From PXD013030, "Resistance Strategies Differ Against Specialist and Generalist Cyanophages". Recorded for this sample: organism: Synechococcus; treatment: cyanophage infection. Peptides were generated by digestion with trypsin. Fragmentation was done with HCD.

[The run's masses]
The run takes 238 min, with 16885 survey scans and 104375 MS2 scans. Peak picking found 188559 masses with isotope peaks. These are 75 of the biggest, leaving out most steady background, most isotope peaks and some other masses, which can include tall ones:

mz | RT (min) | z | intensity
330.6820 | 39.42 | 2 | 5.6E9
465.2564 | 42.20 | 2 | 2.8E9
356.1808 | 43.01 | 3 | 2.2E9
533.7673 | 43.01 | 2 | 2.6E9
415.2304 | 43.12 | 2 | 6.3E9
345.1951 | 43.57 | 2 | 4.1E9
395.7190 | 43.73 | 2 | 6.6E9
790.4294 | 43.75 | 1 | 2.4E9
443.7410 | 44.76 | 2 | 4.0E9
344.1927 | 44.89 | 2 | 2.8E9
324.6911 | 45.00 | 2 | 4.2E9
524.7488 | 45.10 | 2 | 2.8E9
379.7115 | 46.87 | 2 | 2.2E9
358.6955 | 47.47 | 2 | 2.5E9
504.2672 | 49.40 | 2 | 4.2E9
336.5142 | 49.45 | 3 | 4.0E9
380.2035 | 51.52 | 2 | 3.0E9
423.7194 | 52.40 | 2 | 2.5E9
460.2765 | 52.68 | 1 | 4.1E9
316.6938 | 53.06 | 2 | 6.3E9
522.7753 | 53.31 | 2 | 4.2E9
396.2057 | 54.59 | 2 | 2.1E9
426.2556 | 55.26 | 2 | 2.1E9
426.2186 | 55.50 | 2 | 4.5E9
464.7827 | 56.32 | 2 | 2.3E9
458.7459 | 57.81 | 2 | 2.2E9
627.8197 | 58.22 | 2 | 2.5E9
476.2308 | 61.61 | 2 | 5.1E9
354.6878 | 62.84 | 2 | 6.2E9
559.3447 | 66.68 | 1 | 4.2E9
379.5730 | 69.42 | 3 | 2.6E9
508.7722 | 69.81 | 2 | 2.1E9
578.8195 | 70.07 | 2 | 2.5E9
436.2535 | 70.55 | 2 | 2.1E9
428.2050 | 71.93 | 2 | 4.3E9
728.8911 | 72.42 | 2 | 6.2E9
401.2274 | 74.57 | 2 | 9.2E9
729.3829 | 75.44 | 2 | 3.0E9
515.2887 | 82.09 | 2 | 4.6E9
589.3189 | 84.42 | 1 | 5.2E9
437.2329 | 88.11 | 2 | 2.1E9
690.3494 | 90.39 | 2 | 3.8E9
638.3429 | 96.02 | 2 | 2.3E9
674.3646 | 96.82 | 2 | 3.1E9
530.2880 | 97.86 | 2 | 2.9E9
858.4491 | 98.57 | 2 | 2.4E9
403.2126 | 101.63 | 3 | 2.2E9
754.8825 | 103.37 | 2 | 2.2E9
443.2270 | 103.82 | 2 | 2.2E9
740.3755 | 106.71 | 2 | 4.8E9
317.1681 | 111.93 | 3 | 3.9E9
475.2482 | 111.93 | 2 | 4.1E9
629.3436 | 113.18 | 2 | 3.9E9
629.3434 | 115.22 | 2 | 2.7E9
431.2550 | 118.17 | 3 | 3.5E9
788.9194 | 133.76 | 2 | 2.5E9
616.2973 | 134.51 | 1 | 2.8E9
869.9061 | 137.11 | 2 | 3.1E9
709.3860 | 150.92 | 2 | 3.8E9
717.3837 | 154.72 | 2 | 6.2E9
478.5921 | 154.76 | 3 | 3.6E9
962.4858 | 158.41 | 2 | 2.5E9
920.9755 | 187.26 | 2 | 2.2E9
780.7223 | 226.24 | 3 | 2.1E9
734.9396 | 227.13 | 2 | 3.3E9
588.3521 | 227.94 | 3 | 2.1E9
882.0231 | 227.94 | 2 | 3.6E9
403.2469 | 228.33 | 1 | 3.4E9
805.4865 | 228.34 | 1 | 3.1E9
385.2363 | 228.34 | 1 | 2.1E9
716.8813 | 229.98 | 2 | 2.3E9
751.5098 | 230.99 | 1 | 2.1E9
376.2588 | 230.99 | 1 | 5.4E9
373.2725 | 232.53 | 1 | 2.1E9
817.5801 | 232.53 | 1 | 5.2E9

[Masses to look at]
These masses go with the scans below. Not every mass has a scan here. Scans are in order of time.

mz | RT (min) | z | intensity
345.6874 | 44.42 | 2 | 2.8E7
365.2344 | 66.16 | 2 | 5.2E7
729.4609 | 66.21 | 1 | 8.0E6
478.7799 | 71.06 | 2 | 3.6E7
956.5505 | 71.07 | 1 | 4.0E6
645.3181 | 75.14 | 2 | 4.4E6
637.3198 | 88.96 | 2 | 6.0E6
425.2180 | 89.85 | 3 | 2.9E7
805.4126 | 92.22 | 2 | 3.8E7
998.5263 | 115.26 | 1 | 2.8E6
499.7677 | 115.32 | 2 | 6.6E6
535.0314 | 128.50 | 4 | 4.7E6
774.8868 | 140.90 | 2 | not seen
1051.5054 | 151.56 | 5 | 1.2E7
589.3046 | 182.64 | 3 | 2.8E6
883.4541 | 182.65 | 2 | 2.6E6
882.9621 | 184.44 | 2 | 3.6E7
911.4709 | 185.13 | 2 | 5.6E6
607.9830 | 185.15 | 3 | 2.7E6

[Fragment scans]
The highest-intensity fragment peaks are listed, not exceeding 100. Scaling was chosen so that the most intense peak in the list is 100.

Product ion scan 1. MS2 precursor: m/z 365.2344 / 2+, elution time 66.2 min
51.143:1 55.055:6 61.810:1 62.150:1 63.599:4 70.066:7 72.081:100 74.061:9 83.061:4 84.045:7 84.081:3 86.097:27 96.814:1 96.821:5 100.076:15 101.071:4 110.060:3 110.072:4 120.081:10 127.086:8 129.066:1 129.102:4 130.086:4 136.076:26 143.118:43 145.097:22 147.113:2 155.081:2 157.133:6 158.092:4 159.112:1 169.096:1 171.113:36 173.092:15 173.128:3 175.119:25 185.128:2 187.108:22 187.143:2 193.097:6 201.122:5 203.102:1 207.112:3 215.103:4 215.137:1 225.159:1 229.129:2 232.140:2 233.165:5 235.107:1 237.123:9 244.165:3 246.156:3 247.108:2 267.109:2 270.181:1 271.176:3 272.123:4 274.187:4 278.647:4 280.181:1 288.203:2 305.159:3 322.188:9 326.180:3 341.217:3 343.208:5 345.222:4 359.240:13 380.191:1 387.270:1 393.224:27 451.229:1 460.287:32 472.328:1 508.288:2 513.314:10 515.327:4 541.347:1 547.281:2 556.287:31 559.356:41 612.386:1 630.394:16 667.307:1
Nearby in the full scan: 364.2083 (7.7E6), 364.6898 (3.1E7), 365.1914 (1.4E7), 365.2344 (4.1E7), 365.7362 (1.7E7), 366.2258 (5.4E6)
What each peak is: 175.119 = y1, 246.156 = y2, 359.240 = y3, 460.287 = y4, 559.356 = y5, 280.181 = y5++, 630.394 = y6, 171.113 = b2, 270.181 = b3, 158.092 = y1-NH3, 229.129 = y2-NH3, 541.347 = y5-H2O, 271.176 = y5-H2O++, 612.386 = y6-H2O, 143.118 = a2, 157.133 = internal LA-CO, 173.128 = internal VT-CO, 185.128 = internal LA, 187.143 = internal TL-CO, 201.122 = internal VT, 215.137 = internal TL, 72.081 = immonium V, 74.061 = immonium T, 86.097 = immonium L/I
Peptide: VAVTLAR 0.99

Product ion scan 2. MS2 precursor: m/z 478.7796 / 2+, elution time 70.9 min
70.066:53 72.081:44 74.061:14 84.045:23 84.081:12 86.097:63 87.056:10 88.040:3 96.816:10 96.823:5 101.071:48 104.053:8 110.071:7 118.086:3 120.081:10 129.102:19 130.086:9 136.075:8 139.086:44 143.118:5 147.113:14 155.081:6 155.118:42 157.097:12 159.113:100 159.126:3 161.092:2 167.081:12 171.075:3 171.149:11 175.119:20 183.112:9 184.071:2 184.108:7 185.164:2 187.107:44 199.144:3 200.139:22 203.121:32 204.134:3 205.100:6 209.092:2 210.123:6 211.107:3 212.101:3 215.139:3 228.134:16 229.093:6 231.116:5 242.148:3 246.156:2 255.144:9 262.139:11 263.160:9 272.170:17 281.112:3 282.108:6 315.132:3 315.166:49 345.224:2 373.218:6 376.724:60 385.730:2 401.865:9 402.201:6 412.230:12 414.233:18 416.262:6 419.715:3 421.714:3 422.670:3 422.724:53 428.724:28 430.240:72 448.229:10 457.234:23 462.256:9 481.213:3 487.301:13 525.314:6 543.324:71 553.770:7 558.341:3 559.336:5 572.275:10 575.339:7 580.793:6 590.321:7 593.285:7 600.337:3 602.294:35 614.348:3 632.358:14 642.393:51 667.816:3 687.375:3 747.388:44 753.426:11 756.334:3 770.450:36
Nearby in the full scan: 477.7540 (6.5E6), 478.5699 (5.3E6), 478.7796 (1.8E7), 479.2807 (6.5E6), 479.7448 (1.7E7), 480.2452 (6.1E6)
What each peak is: 175.119 = y1, 272.170 = y2, 373.218 = y3, 430.240 = y4, 543.324 = y5, 642.393 = y6, 770.450 = y7, 385.730 = y7++, 187.107 = b2, 315.166 = b3, 414.233 = b4, 255.144 = y2-NH3, 412.230 = y4-H2O, 525.314 = y5-H2O, 263.160 = y5-H2O++, 753.426 = y7-NH3, 376.724 = y7-H2O++, 159.113 = a2, 200.139 = internal VQ-CO, 228.134 = internal VQ, 70.066 = immonium P, 72.081 = immonium V, 74.061 = immonium T, 84.045 = immonium Q-NH3, 86.097 = immonium L/I, 101.071 = immonium Q
Peptide: SVQVLGTPR 0.99

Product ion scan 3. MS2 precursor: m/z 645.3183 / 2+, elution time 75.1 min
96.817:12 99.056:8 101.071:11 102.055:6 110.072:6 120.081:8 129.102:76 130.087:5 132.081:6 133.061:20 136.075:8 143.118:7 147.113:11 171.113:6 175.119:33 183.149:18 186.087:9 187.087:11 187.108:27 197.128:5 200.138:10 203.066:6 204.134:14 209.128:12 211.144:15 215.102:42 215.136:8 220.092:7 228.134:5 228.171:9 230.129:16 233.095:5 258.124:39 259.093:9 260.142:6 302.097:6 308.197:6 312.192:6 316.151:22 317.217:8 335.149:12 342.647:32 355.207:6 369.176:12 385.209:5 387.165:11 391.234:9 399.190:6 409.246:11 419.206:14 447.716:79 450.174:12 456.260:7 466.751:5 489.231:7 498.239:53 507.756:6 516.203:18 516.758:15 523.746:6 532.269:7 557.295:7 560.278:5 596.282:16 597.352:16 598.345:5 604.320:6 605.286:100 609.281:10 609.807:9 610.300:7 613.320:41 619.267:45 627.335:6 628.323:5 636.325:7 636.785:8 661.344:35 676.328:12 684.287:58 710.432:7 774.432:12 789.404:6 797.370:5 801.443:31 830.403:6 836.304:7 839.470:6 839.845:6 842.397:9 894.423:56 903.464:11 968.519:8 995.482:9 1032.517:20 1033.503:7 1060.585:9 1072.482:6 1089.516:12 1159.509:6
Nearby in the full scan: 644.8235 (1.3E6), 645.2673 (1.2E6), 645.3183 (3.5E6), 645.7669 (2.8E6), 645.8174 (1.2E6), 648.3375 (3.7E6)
What each peak is: 175.119 = y1, 419.206 = y3, 604.320 = y5, 661.344 = y6, 774.432 = y7, 903.464 = y8, 1032.517 = y9, 516.758 = y9++, 609.807 = y10++, 258.124 = b2, 387.165 = b3, 516.203 = b4, 355.207 = y3-CH4SO, 710.432 = y7-CH4SO, 839.470 = y8-CH4SO, 968.519 = y9-CH4SO, 507.756 = y9-H2O++, 230.129 = a2, 613.320 = precursor-CH4SO++, 636.325 = precursor-H2O++, 102.055 = immonium E
Peptide: AWEEIGGKPM[Oxidation]R 0.99

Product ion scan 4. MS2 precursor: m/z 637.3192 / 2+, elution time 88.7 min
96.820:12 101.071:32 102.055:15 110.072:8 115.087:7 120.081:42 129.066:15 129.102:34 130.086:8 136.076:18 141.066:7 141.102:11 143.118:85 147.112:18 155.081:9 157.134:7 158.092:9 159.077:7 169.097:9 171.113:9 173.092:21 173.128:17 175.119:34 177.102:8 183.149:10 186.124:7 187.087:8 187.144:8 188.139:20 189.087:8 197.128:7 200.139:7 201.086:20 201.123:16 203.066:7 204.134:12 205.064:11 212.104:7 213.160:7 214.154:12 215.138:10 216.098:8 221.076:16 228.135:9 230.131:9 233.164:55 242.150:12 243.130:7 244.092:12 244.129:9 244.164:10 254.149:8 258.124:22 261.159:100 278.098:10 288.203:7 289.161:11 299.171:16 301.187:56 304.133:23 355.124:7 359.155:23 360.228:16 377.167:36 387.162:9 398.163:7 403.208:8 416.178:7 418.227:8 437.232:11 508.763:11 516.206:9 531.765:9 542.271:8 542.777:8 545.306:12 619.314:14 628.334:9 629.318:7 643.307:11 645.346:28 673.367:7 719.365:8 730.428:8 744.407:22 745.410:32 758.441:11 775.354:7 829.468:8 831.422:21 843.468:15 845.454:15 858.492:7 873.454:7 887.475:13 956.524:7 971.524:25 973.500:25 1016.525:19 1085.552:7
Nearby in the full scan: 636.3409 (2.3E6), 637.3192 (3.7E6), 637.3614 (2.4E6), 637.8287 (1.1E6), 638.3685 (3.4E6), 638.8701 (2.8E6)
Against scan 3, the neutral mass is about 16.00 Da lighter. The peaks in common include that scan's b2, b3, b4 and y1. Moved by the same mass: scan 3's y3 to 403.208, y6 to 645.346, y7 to 758.441, y8 to 887.475, y9 to 1016.525.
What each peak is: 175.119 = y1, 403.208 = y3, 645.346 = y6, 758.441 = y7, 887.475 = y8, 1016.525 = y9, 508.763 = y9++, 258.124 = b2, 387.162 = b3, 516.206 = b4, 158.092 = y1-NH3, 628.334 = y6-NH3, 230.131 = a2, 102.055 = immonium E
Peptide: AWEEIGGKPMR 0.90

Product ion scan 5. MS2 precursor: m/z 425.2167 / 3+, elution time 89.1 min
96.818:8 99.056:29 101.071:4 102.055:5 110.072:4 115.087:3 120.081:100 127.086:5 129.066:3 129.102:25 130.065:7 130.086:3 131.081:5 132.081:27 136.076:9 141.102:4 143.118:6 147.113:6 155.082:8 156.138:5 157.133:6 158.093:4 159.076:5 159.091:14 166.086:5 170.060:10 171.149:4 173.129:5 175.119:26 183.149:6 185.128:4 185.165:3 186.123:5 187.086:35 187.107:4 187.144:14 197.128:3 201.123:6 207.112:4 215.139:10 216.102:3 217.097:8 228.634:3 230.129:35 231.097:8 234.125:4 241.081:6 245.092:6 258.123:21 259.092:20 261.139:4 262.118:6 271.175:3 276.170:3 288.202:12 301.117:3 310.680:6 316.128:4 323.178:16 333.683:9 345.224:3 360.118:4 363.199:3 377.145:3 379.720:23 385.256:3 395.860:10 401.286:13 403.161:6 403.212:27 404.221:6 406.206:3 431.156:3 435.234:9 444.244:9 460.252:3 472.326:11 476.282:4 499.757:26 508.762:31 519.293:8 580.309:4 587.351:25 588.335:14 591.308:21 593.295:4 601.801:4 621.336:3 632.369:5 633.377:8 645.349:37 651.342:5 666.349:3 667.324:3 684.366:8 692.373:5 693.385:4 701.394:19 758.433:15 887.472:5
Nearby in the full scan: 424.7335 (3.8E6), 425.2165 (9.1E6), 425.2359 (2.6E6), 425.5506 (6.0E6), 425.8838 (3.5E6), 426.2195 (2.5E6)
Same neutral mass as scan 4, in a different charge state and at about the same time. Shared peaks include scan 4's b2, y1, y3, y6, y7, y8 and y9++.
What each peak is: 175.119 = y1, 403.212 = y3, 645.349 = y6, 323.178 = y6++, 758.433 = y7, 379.720 = y7++, 887.472 = y8, 444.244 = y8++, 508.762 = y9++, 601.801 = y10++, 258.123 = b2, 158.093 = y1-NH3, 435.234 = y8-H2O++, 499.757 = y9-H2O++, 230.129 = a2, 102.055 = immonium E, 159.091 = immonium W
Peptide: AWEEIGGKPMR 0.99

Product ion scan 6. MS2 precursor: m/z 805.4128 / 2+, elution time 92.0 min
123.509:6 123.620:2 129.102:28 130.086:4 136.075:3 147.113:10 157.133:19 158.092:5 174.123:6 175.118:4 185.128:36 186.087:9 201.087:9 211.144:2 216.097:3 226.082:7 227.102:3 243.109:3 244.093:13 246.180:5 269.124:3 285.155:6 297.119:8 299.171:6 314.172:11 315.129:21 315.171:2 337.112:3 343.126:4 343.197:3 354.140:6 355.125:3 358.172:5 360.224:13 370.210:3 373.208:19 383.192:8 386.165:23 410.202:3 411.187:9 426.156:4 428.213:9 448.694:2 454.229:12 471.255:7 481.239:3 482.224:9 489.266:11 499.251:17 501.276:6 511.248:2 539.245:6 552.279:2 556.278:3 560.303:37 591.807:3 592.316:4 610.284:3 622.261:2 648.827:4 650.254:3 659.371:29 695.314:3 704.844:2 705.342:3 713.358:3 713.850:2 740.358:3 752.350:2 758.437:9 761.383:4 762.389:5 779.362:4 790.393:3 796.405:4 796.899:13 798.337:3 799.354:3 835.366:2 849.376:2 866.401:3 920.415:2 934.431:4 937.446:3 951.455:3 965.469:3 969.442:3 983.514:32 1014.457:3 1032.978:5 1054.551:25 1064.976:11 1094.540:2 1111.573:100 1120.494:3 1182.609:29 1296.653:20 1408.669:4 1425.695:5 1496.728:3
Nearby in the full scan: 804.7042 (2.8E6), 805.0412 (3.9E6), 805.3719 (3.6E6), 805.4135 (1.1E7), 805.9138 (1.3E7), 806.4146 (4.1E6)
What each peak is: 147.113 = y1, 246.180 = y2, 360.224 = y3, 489.266 = y4, 560.303 = y5, 659.371 = y6, 758.437 = y7, 983.514 = y10, 1054.551 = y11, 1111.573 = y12, 1182.609 = y13, 591.807 = y13++, 1296.653 = y14, 648.827 = y14++, 1425.695 = y15, 713.358 = y15++, 1496.728 = y16, 185.128 = b2, 314.172 = b3, 428.213 = b4, 499.251 = b5, 951.455 = b11, 129.102 = y1-H2O, 130.086 = y1-NH3, 343.197 = y3-NH3, 471.255 = y4-H2O, 1094.540 = y12-NH3, 1408.669 = y15-NH3, 704.844 = y15-NH3++, 740.358 = y16-NH3++, 410.202 = b4-H2O, 411.187 = b4-NH3, 481.239 = b5-H2O, 482.224 = b5-NH3, 539.245 = b6-NH3, 610.284 = b7-NH3, 934.431 = b11-NH3, 157.133 = a2, 796.405 = precursor-H2O++, 796.899 = precursor-NH3++, 158.092 = internal NA-CO, 186.087 = internal NA, 201.087 = internal AE, 216.097 = internal EN-CO, 226.082 = internal GAN[Ammonia-loss], 243.109 = internal NAG, 244.093 = internal EN, 297.119 = internal AGAN[Ammonia-loss], 315.129 = internal AEN, 386.165 = internal AENA, 705.342 = y15-NH3++ 13C
Peptide: IAENAGAN[Ammonia-loss]GAVVAENVK 0.70

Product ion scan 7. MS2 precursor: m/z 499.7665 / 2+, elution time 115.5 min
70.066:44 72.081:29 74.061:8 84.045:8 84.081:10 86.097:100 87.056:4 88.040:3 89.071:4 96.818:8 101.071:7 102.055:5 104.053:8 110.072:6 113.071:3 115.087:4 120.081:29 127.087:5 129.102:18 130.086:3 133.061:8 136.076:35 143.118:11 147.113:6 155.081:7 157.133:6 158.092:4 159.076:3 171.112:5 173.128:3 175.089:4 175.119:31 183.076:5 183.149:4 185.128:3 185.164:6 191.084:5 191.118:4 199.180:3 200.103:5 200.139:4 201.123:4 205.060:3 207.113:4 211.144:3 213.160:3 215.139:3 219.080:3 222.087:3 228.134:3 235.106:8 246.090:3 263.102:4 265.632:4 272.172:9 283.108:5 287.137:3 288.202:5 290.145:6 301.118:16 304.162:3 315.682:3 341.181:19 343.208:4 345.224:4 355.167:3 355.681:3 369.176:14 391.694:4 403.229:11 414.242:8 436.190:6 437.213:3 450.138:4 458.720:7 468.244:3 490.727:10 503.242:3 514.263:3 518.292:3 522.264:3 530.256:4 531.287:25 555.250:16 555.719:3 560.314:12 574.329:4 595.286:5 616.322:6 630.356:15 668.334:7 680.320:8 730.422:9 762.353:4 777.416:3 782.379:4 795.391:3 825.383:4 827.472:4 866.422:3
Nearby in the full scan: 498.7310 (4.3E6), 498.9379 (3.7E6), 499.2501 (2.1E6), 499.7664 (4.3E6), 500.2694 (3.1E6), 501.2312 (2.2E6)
What each peak is: 175.119 = y1, 290.145 = y2, 403.229 = y3, 531.287 = y4, 630.356 = y5, 315.682 = y5++, 369.176 = b4, 468.244 = b5, 158.092 = y1-NH3, 514.263 = y4-NH3, 84.045 = a1, 341.181 = a4, 72.081 = immonium V, 86.097 = immonium L/I, 88.040 = immonium D, 101.071 = immonium Q
Peptide: [Gln->pyro-Glu]-QSGLVQIDR 0.95
Probably co-isolated: GREPDLPGISQAVR, charge 3, m/z 498.94; its peaks: 345.224 = y3, 555.250 = b5, 560.314 = y5, 668.334 = b6, 730.422 = y7, 827.472 = y8

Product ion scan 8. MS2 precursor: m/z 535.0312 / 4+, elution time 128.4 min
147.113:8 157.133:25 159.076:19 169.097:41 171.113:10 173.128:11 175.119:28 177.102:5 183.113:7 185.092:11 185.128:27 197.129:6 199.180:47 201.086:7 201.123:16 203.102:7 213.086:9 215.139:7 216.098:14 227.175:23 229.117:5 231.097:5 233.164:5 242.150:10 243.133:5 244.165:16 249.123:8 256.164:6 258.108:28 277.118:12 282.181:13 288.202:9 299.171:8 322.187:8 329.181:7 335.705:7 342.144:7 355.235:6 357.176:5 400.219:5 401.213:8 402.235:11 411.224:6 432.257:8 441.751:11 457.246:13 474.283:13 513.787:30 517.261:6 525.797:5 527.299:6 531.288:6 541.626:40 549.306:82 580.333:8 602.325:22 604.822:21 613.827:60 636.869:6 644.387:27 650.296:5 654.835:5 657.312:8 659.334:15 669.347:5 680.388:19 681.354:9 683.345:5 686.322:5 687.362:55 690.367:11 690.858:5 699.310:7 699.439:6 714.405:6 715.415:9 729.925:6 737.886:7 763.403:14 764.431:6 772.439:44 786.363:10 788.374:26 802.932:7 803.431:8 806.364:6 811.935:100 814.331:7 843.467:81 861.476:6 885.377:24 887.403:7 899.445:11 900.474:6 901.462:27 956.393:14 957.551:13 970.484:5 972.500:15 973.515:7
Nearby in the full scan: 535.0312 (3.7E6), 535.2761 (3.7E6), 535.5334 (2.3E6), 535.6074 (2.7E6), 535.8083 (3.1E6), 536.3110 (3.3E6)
What each peak is: 147.113 = y1, 244.165 = y2, 402.235 = y4, 683.345 = y7, 763.403 = y14++, 811.935 = y15++, 541.626 = y15+++, 861.476 = y16++, 159.076 = b2, 216.098 = b3, 802.932 = y15-H2O++, 803.431 = y15-H2O++ 13C
Peptide: SAGAEVPFIRPSELSGHSAPK 0.90

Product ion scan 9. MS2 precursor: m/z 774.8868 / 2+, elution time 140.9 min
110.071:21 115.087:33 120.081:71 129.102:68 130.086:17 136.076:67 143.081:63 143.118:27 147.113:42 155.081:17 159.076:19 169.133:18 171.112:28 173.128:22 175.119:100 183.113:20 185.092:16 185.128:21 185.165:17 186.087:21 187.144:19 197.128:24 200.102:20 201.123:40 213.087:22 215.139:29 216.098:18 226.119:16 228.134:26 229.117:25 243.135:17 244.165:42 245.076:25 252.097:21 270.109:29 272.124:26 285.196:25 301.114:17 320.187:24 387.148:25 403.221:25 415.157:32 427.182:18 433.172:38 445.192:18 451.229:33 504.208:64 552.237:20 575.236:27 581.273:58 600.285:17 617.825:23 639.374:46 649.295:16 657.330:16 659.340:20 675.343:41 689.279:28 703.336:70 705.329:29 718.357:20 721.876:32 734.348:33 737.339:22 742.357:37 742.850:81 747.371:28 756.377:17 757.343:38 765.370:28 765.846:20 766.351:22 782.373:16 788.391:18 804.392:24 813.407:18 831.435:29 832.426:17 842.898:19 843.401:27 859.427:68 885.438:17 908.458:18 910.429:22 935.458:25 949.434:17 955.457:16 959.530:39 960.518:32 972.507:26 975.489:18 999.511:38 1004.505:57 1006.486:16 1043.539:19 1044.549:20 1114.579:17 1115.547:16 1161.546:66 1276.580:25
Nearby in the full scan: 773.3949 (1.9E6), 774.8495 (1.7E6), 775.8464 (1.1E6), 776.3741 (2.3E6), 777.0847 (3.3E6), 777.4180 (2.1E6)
What each peak is: 147.113 = y1, 244.165 = y2, 705.329 = y6, 804.392 = y7, 1004.505 = y9, 229.117 = b2, 445.192 = b4, 129.102 = y1-H2O, 130.086 = y1-NH3, 427.182 = b4-H2O, 201.123 = a2, 765.370 = precursor-H2O++
Peptide: LDDTVSLVMNTDPK with an M+1 precursor 0.90

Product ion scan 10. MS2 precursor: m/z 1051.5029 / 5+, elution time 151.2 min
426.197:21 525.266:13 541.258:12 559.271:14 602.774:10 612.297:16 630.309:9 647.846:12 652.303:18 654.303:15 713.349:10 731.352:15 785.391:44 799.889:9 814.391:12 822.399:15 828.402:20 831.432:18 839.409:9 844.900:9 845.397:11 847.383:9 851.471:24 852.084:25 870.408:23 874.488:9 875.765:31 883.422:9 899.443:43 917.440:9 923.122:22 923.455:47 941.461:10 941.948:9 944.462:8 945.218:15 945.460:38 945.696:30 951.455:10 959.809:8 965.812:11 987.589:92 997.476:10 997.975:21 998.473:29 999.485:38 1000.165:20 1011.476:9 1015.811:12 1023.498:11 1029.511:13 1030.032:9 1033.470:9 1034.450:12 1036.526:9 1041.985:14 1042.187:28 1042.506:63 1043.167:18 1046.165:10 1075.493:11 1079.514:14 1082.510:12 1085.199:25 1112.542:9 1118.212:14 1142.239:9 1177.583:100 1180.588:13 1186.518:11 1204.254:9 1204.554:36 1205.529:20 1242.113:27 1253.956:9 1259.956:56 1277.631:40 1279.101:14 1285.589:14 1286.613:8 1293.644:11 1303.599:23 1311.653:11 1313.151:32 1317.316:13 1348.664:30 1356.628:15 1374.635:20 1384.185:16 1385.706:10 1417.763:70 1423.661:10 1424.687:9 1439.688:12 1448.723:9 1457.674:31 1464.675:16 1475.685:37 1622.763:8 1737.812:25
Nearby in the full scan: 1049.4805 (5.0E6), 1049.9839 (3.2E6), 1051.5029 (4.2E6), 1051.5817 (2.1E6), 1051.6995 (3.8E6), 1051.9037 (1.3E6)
What each peak is: -
Peptide: unassigned

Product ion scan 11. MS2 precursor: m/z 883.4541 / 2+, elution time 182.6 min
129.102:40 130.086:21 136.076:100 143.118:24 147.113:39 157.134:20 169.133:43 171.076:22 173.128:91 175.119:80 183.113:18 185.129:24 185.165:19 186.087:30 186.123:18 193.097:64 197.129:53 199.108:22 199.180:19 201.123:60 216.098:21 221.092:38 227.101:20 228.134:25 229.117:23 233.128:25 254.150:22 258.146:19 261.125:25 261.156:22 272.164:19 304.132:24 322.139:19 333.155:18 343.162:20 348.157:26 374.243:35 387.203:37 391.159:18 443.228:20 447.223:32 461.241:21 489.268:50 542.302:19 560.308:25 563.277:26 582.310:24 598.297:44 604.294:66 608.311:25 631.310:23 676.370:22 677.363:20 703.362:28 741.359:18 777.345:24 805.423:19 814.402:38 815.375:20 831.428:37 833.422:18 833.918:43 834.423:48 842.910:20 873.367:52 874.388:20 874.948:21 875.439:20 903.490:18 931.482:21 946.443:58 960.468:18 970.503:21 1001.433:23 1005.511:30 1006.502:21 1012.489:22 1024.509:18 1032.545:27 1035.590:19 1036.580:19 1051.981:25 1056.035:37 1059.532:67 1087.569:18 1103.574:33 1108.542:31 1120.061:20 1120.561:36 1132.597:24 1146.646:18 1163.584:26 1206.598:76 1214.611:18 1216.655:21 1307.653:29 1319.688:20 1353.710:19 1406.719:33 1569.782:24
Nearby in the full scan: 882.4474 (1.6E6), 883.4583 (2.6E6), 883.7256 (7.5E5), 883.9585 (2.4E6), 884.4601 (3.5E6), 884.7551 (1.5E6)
What each peak is: 147.113 = y1, 374.243 = y4, 489.268 = y5, 604.294 = y6, 703.362 = y7, 831.428 = y8, 946.443 = y9, 1059.532 = y10, 1206.598 = y11, 1319.688 = y12, 1406.719 = y13, 1569.782 = y14, 833.918 = y15++, 197.129 = b2, 447.223 = b4, 560.308 = b5, 129.102 = y1-H2O, 130.086 = y1-NH3, 814.402 = y8-NH3, 542.302 = b5-H2O, 169.133 = a2, 874.948 = precursor-NH3++, 228.134 = internal GAV, 343.162 = internal DQV, 348.157 = internal PYS, 461.241 = internal PYSL, 608.311 = internal PYSLF, 136.076 = immonium Y, 834.423 = y15++ 13C
Peptide: VPYSLFLDQVN[Deamidated]DGAVK 0.99

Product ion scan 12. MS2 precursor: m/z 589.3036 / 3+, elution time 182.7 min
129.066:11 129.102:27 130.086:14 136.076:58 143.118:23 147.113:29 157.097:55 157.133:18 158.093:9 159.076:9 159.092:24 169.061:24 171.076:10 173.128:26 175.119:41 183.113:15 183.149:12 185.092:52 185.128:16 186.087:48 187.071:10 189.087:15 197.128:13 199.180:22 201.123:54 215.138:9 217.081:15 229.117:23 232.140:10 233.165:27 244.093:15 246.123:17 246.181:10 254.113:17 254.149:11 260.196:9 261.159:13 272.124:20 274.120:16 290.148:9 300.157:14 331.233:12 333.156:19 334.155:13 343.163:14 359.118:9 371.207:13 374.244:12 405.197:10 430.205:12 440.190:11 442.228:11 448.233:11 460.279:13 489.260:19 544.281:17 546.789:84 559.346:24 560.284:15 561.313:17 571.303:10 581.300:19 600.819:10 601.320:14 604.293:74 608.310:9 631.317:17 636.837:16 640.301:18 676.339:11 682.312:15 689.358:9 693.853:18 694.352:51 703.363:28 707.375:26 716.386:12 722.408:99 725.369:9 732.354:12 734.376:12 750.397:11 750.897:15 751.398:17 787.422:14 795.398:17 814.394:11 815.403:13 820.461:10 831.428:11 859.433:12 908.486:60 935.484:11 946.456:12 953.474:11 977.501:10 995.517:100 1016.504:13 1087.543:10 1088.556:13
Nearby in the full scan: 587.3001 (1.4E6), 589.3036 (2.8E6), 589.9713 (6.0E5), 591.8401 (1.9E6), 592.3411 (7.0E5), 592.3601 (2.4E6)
The same neutral mass as scan 11, in a different charge state and at about the same time. The peaks in common include that scan's b2, y1, y4, y5, y6, y7, y8 and y9.
What each peak is: 147.113 = y1, 246.181 = y2, 374.244 = y4, 489.260 = y5, 604.293 = y6, 703.363 = y7, 831.428 = y8, 946.456 = y9, 197.128 = b2, 707.375 = b6, 820.461 = b7, 935.484 = b8, 129.102 = y1-H2O, 130.086 = y1-NH3, 814.394 = y8-NH3, 689.358 = b6-H2O, 136.076 = immonium Y
Peptide: VPYSLFLDQVN[Deamidated]DGAVK 0.99

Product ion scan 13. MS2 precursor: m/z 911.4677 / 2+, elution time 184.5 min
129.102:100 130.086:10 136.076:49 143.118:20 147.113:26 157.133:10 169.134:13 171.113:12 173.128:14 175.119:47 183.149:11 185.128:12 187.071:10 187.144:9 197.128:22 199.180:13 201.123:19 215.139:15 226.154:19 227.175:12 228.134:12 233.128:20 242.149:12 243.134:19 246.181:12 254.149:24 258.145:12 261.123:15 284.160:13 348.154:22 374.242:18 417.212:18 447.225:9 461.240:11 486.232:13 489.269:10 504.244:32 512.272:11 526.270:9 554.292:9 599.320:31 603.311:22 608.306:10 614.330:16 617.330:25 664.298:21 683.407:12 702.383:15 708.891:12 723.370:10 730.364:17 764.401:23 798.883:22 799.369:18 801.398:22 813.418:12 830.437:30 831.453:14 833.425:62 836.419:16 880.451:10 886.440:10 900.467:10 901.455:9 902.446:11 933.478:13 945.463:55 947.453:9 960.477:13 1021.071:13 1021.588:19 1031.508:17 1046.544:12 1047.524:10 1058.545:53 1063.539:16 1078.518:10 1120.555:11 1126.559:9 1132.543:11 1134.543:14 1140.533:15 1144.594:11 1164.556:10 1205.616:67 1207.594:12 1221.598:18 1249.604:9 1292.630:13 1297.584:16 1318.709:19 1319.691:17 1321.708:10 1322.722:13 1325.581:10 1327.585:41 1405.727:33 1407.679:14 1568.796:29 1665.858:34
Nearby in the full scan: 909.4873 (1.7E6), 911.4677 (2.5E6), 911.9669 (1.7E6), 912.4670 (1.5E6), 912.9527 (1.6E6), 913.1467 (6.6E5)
Against scan 11, the neutral mass is about 56.03 Da heavier. The peaks in common include that scan's y1, y4 and y5.
What each peak is: 147.113 = y1, 246.181 = y2, 374.242 = y4, 489.269 = y5, 603.311 = y6, 702.383 = y7, 830.437 = y8, 945.463 = y9, 1058.545 = y10, 1205.616 = y11, 1318.709 = y12, 1405.727 = y13, 1568.796 = y14, 1665.858 = y15, 833.425 = y15++, 254.149 = b2, 417.212 = b3, 504.244 = b4, 617.330 = b5, 764.401 = b6, 1120.555 = b9, 130.086 = y1-NH3, 813.418 = y8-NH3, 486.232 = b4-H2O, 599.320 = b5-H2O, 129.102 = a1, 226.154 = a2, 143.118 = internal AV-CO, 171.113 = internal AV, 173.128 = internal SL-CO, 201.123 = internal SL, 228.134 = internal QV, 233.128 = internal PY-CO, 261.123 = internal PY, 348.154 = internal PYS, 461.240 = internal PYSL, 608.306 = internal PYSLF, 136.076 = immonium Y
Peptide: [Carbamidomethyl]-VPYSLFLDQVNDGAVK 0.85

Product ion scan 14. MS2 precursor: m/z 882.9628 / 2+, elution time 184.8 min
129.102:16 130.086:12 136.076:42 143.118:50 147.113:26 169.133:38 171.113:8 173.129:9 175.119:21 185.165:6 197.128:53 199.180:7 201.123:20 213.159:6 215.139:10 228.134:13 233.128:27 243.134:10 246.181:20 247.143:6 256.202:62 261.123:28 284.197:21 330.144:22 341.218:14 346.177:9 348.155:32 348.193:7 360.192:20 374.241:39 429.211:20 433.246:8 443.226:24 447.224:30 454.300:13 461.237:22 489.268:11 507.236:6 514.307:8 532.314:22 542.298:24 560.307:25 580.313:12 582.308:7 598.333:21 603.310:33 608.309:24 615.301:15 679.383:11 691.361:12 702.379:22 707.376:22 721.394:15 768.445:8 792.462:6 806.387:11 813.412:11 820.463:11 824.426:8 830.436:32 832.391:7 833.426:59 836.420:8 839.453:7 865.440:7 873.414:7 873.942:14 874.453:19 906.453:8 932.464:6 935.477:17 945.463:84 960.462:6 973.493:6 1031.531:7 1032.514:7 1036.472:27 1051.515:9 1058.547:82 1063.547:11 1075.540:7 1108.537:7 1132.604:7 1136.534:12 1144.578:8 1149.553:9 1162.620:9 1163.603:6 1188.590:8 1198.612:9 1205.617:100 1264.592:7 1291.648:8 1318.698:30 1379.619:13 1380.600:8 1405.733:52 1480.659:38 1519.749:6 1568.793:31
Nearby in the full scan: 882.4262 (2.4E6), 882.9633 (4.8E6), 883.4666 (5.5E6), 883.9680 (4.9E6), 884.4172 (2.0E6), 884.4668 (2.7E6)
Against scan 13, this peptide measures about 57.01 Da lighter. Recurring here: that scan's y8, y9, y10, y11, y12, y13, y14 and y15++. Shifted by that mass: scan 13's b3 to 360.192, b4 to 447.224, b5 to 560.307, b6 to 707.376, b9 to 1063.547.
What each peak is: 147.113 = y1, 246.181 = y2, 374.241 = y4, 489.268 = y5, 603.310 = y6, 702.379 = y7, 830.436 = y8, 945.463 = y9, 1058.547 = y10, 1205.617 = y11, 1318.698 = y12, 1405.733 = y13, 1568.793 = y14, 833.426 = y15++, 197.128 = b2, 360.192 = b3, 447.224 = b4, 560.307 = b5, 707.376 = b6, 820.463 = b7, 1063.547 = b9, 1162.620 = b10, 1519.749 = b14, 129.102 = y1-H2O, 130.086 = y1-NH3, 813.412 = y8-NH3, 1188.590 = y11-NH3, 824.426 = y15-H2O++, 429.211 = b4-H2O, 542.298 = b5-H2O, 169.133 = a2, 532.314 = a5, 679.383 = a6, 792.462 = a7, 874.453 = precursor-NH3++, 143.118 = internal AV-CO, 171.113 = internal AV, 173.129 = internal SL-CO, 201.123 = internal SL, 228.134 = internal QV, 233.128 = internal PY-CO, 261.123 = internal PY, 330.144 = internal PYS-H2O, 348.155 = internal PYS, 348.193 = internal SLF, 461.237 = internal PYSL, 608.309 = internal PYSLF, 721.394 = internal PYSLFL, 136.076 = immonium Y
Peptide: VPYSLFLDQVNDGAVK 0.99

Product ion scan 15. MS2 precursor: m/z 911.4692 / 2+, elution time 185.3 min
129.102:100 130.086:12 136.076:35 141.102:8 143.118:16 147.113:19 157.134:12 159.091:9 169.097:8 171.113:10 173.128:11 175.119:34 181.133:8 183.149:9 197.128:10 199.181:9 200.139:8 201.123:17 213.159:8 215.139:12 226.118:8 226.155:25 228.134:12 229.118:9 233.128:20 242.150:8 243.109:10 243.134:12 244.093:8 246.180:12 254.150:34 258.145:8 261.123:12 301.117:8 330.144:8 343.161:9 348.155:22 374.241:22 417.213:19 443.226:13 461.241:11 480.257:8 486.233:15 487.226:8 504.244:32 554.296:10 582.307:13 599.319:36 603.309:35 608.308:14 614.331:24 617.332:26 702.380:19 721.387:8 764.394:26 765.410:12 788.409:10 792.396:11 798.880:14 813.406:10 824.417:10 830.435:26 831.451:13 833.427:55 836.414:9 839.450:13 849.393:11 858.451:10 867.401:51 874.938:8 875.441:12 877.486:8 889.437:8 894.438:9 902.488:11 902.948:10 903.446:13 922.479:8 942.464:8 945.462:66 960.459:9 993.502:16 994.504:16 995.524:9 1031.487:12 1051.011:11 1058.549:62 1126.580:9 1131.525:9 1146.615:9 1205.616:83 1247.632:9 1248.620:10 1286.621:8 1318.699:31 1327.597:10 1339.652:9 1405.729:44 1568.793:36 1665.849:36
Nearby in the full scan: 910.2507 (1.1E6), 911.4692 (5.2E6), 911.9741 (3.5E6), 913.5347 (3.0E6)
The same precursor as scan 13. The peaks in common include scan 13's y9, y10, y11, y12, y13, y14, y15 and y15++.
What each peak is: 147.113 = y1, 246.180 = y2, 374.241 = y4, 603.309 = y6, 702.380 = y7, 830.435 = y8, 945.462 = y9, 1058.549 = y10, 1205.616 = y11, 1318.699 = y12, 1405.729 = y13, 1568.793 = y14, 1665.849 = y15, 833.427 = y15++, 254.150 = b2, 417.213 = b3, 504.244 = b4, 617.332 = b5, 764.394 = b6, 877.486 = b7, 130.086 = y1-NH3, 813.406 = y8-NH3, 824.417 = y15-H2O++, 486.233 = b4-H2O, 599.319 = b5-H2O, 129.102 = a1, 226.155 = a2, 143.118 = internal AV-CO, 171.113 = internal AV, 173.128 = internal SL-CO, 200.139 = internal QV-CO, 201.123 = internal SL, 228.134 = internal QV, 229.118 = internal LD, 233.128 = internal PY-CO, 244.093 = internal DQ, 261.123 = internal PY, 330.144 = internal PYS-H2O, 343.161 = internal DQV, 348.155 = internal PYS, 461.241 = internal PYSL, 608.308 = internal PYSLF, 721.387 = internal PYSLFL, 136.076 = immonium Y
Peptide: [Carbamidomethyl]-VPYSLFLDQVNDGAVK 0.85

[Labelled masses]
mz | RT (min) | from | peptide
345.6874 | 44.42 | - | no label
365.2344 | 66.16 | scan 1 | VAVTLAR
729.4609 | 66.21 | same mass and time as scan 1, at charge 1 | VAVTLAR
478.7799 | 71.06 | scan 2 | SVQVLGTPR
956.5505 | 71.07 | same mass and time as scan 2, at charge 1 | SVQVLGTPR
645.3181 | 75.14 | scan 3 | AWEEIGGKPM[Oxidation]R
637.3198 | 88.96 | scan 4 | AWEEIGGKPMR
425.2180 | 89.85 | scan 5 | AWEEIGGKPMR
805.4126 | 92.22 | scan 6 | IAENAGAN[Ammonia-loss]GAVVAENVK (uncertain)
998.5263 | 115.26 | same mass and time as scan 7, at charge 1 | [Gln->pyro-Glu]-QSGLVQIDR
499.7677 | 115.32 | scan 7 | [Gln->pyro-Glu]-QSGLVQIDR
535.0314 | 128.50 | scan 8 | SAGAEVPFIRPSELSGHSAPK
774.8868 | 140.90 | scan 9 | LDDTVSLVMNTDPK with an M+1 precursor
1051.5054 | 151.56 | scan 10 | no label
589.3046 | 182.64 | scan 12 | VPYSLFLDQVN[Deamidated]DGAVK
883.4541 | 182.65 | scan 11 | VPYSLFLDQVN[Deamidated]DGAVK
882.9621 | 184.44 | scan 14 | VPYSLFLDQVNDGAVK
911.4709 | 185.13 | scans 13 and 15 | [Carbamidomethyl]-VPYSLFLDQVNDGAVK
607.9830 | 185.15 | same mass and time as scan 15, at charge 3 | [Carbamidomethyl]-VPYSLFLDQVNDGAVK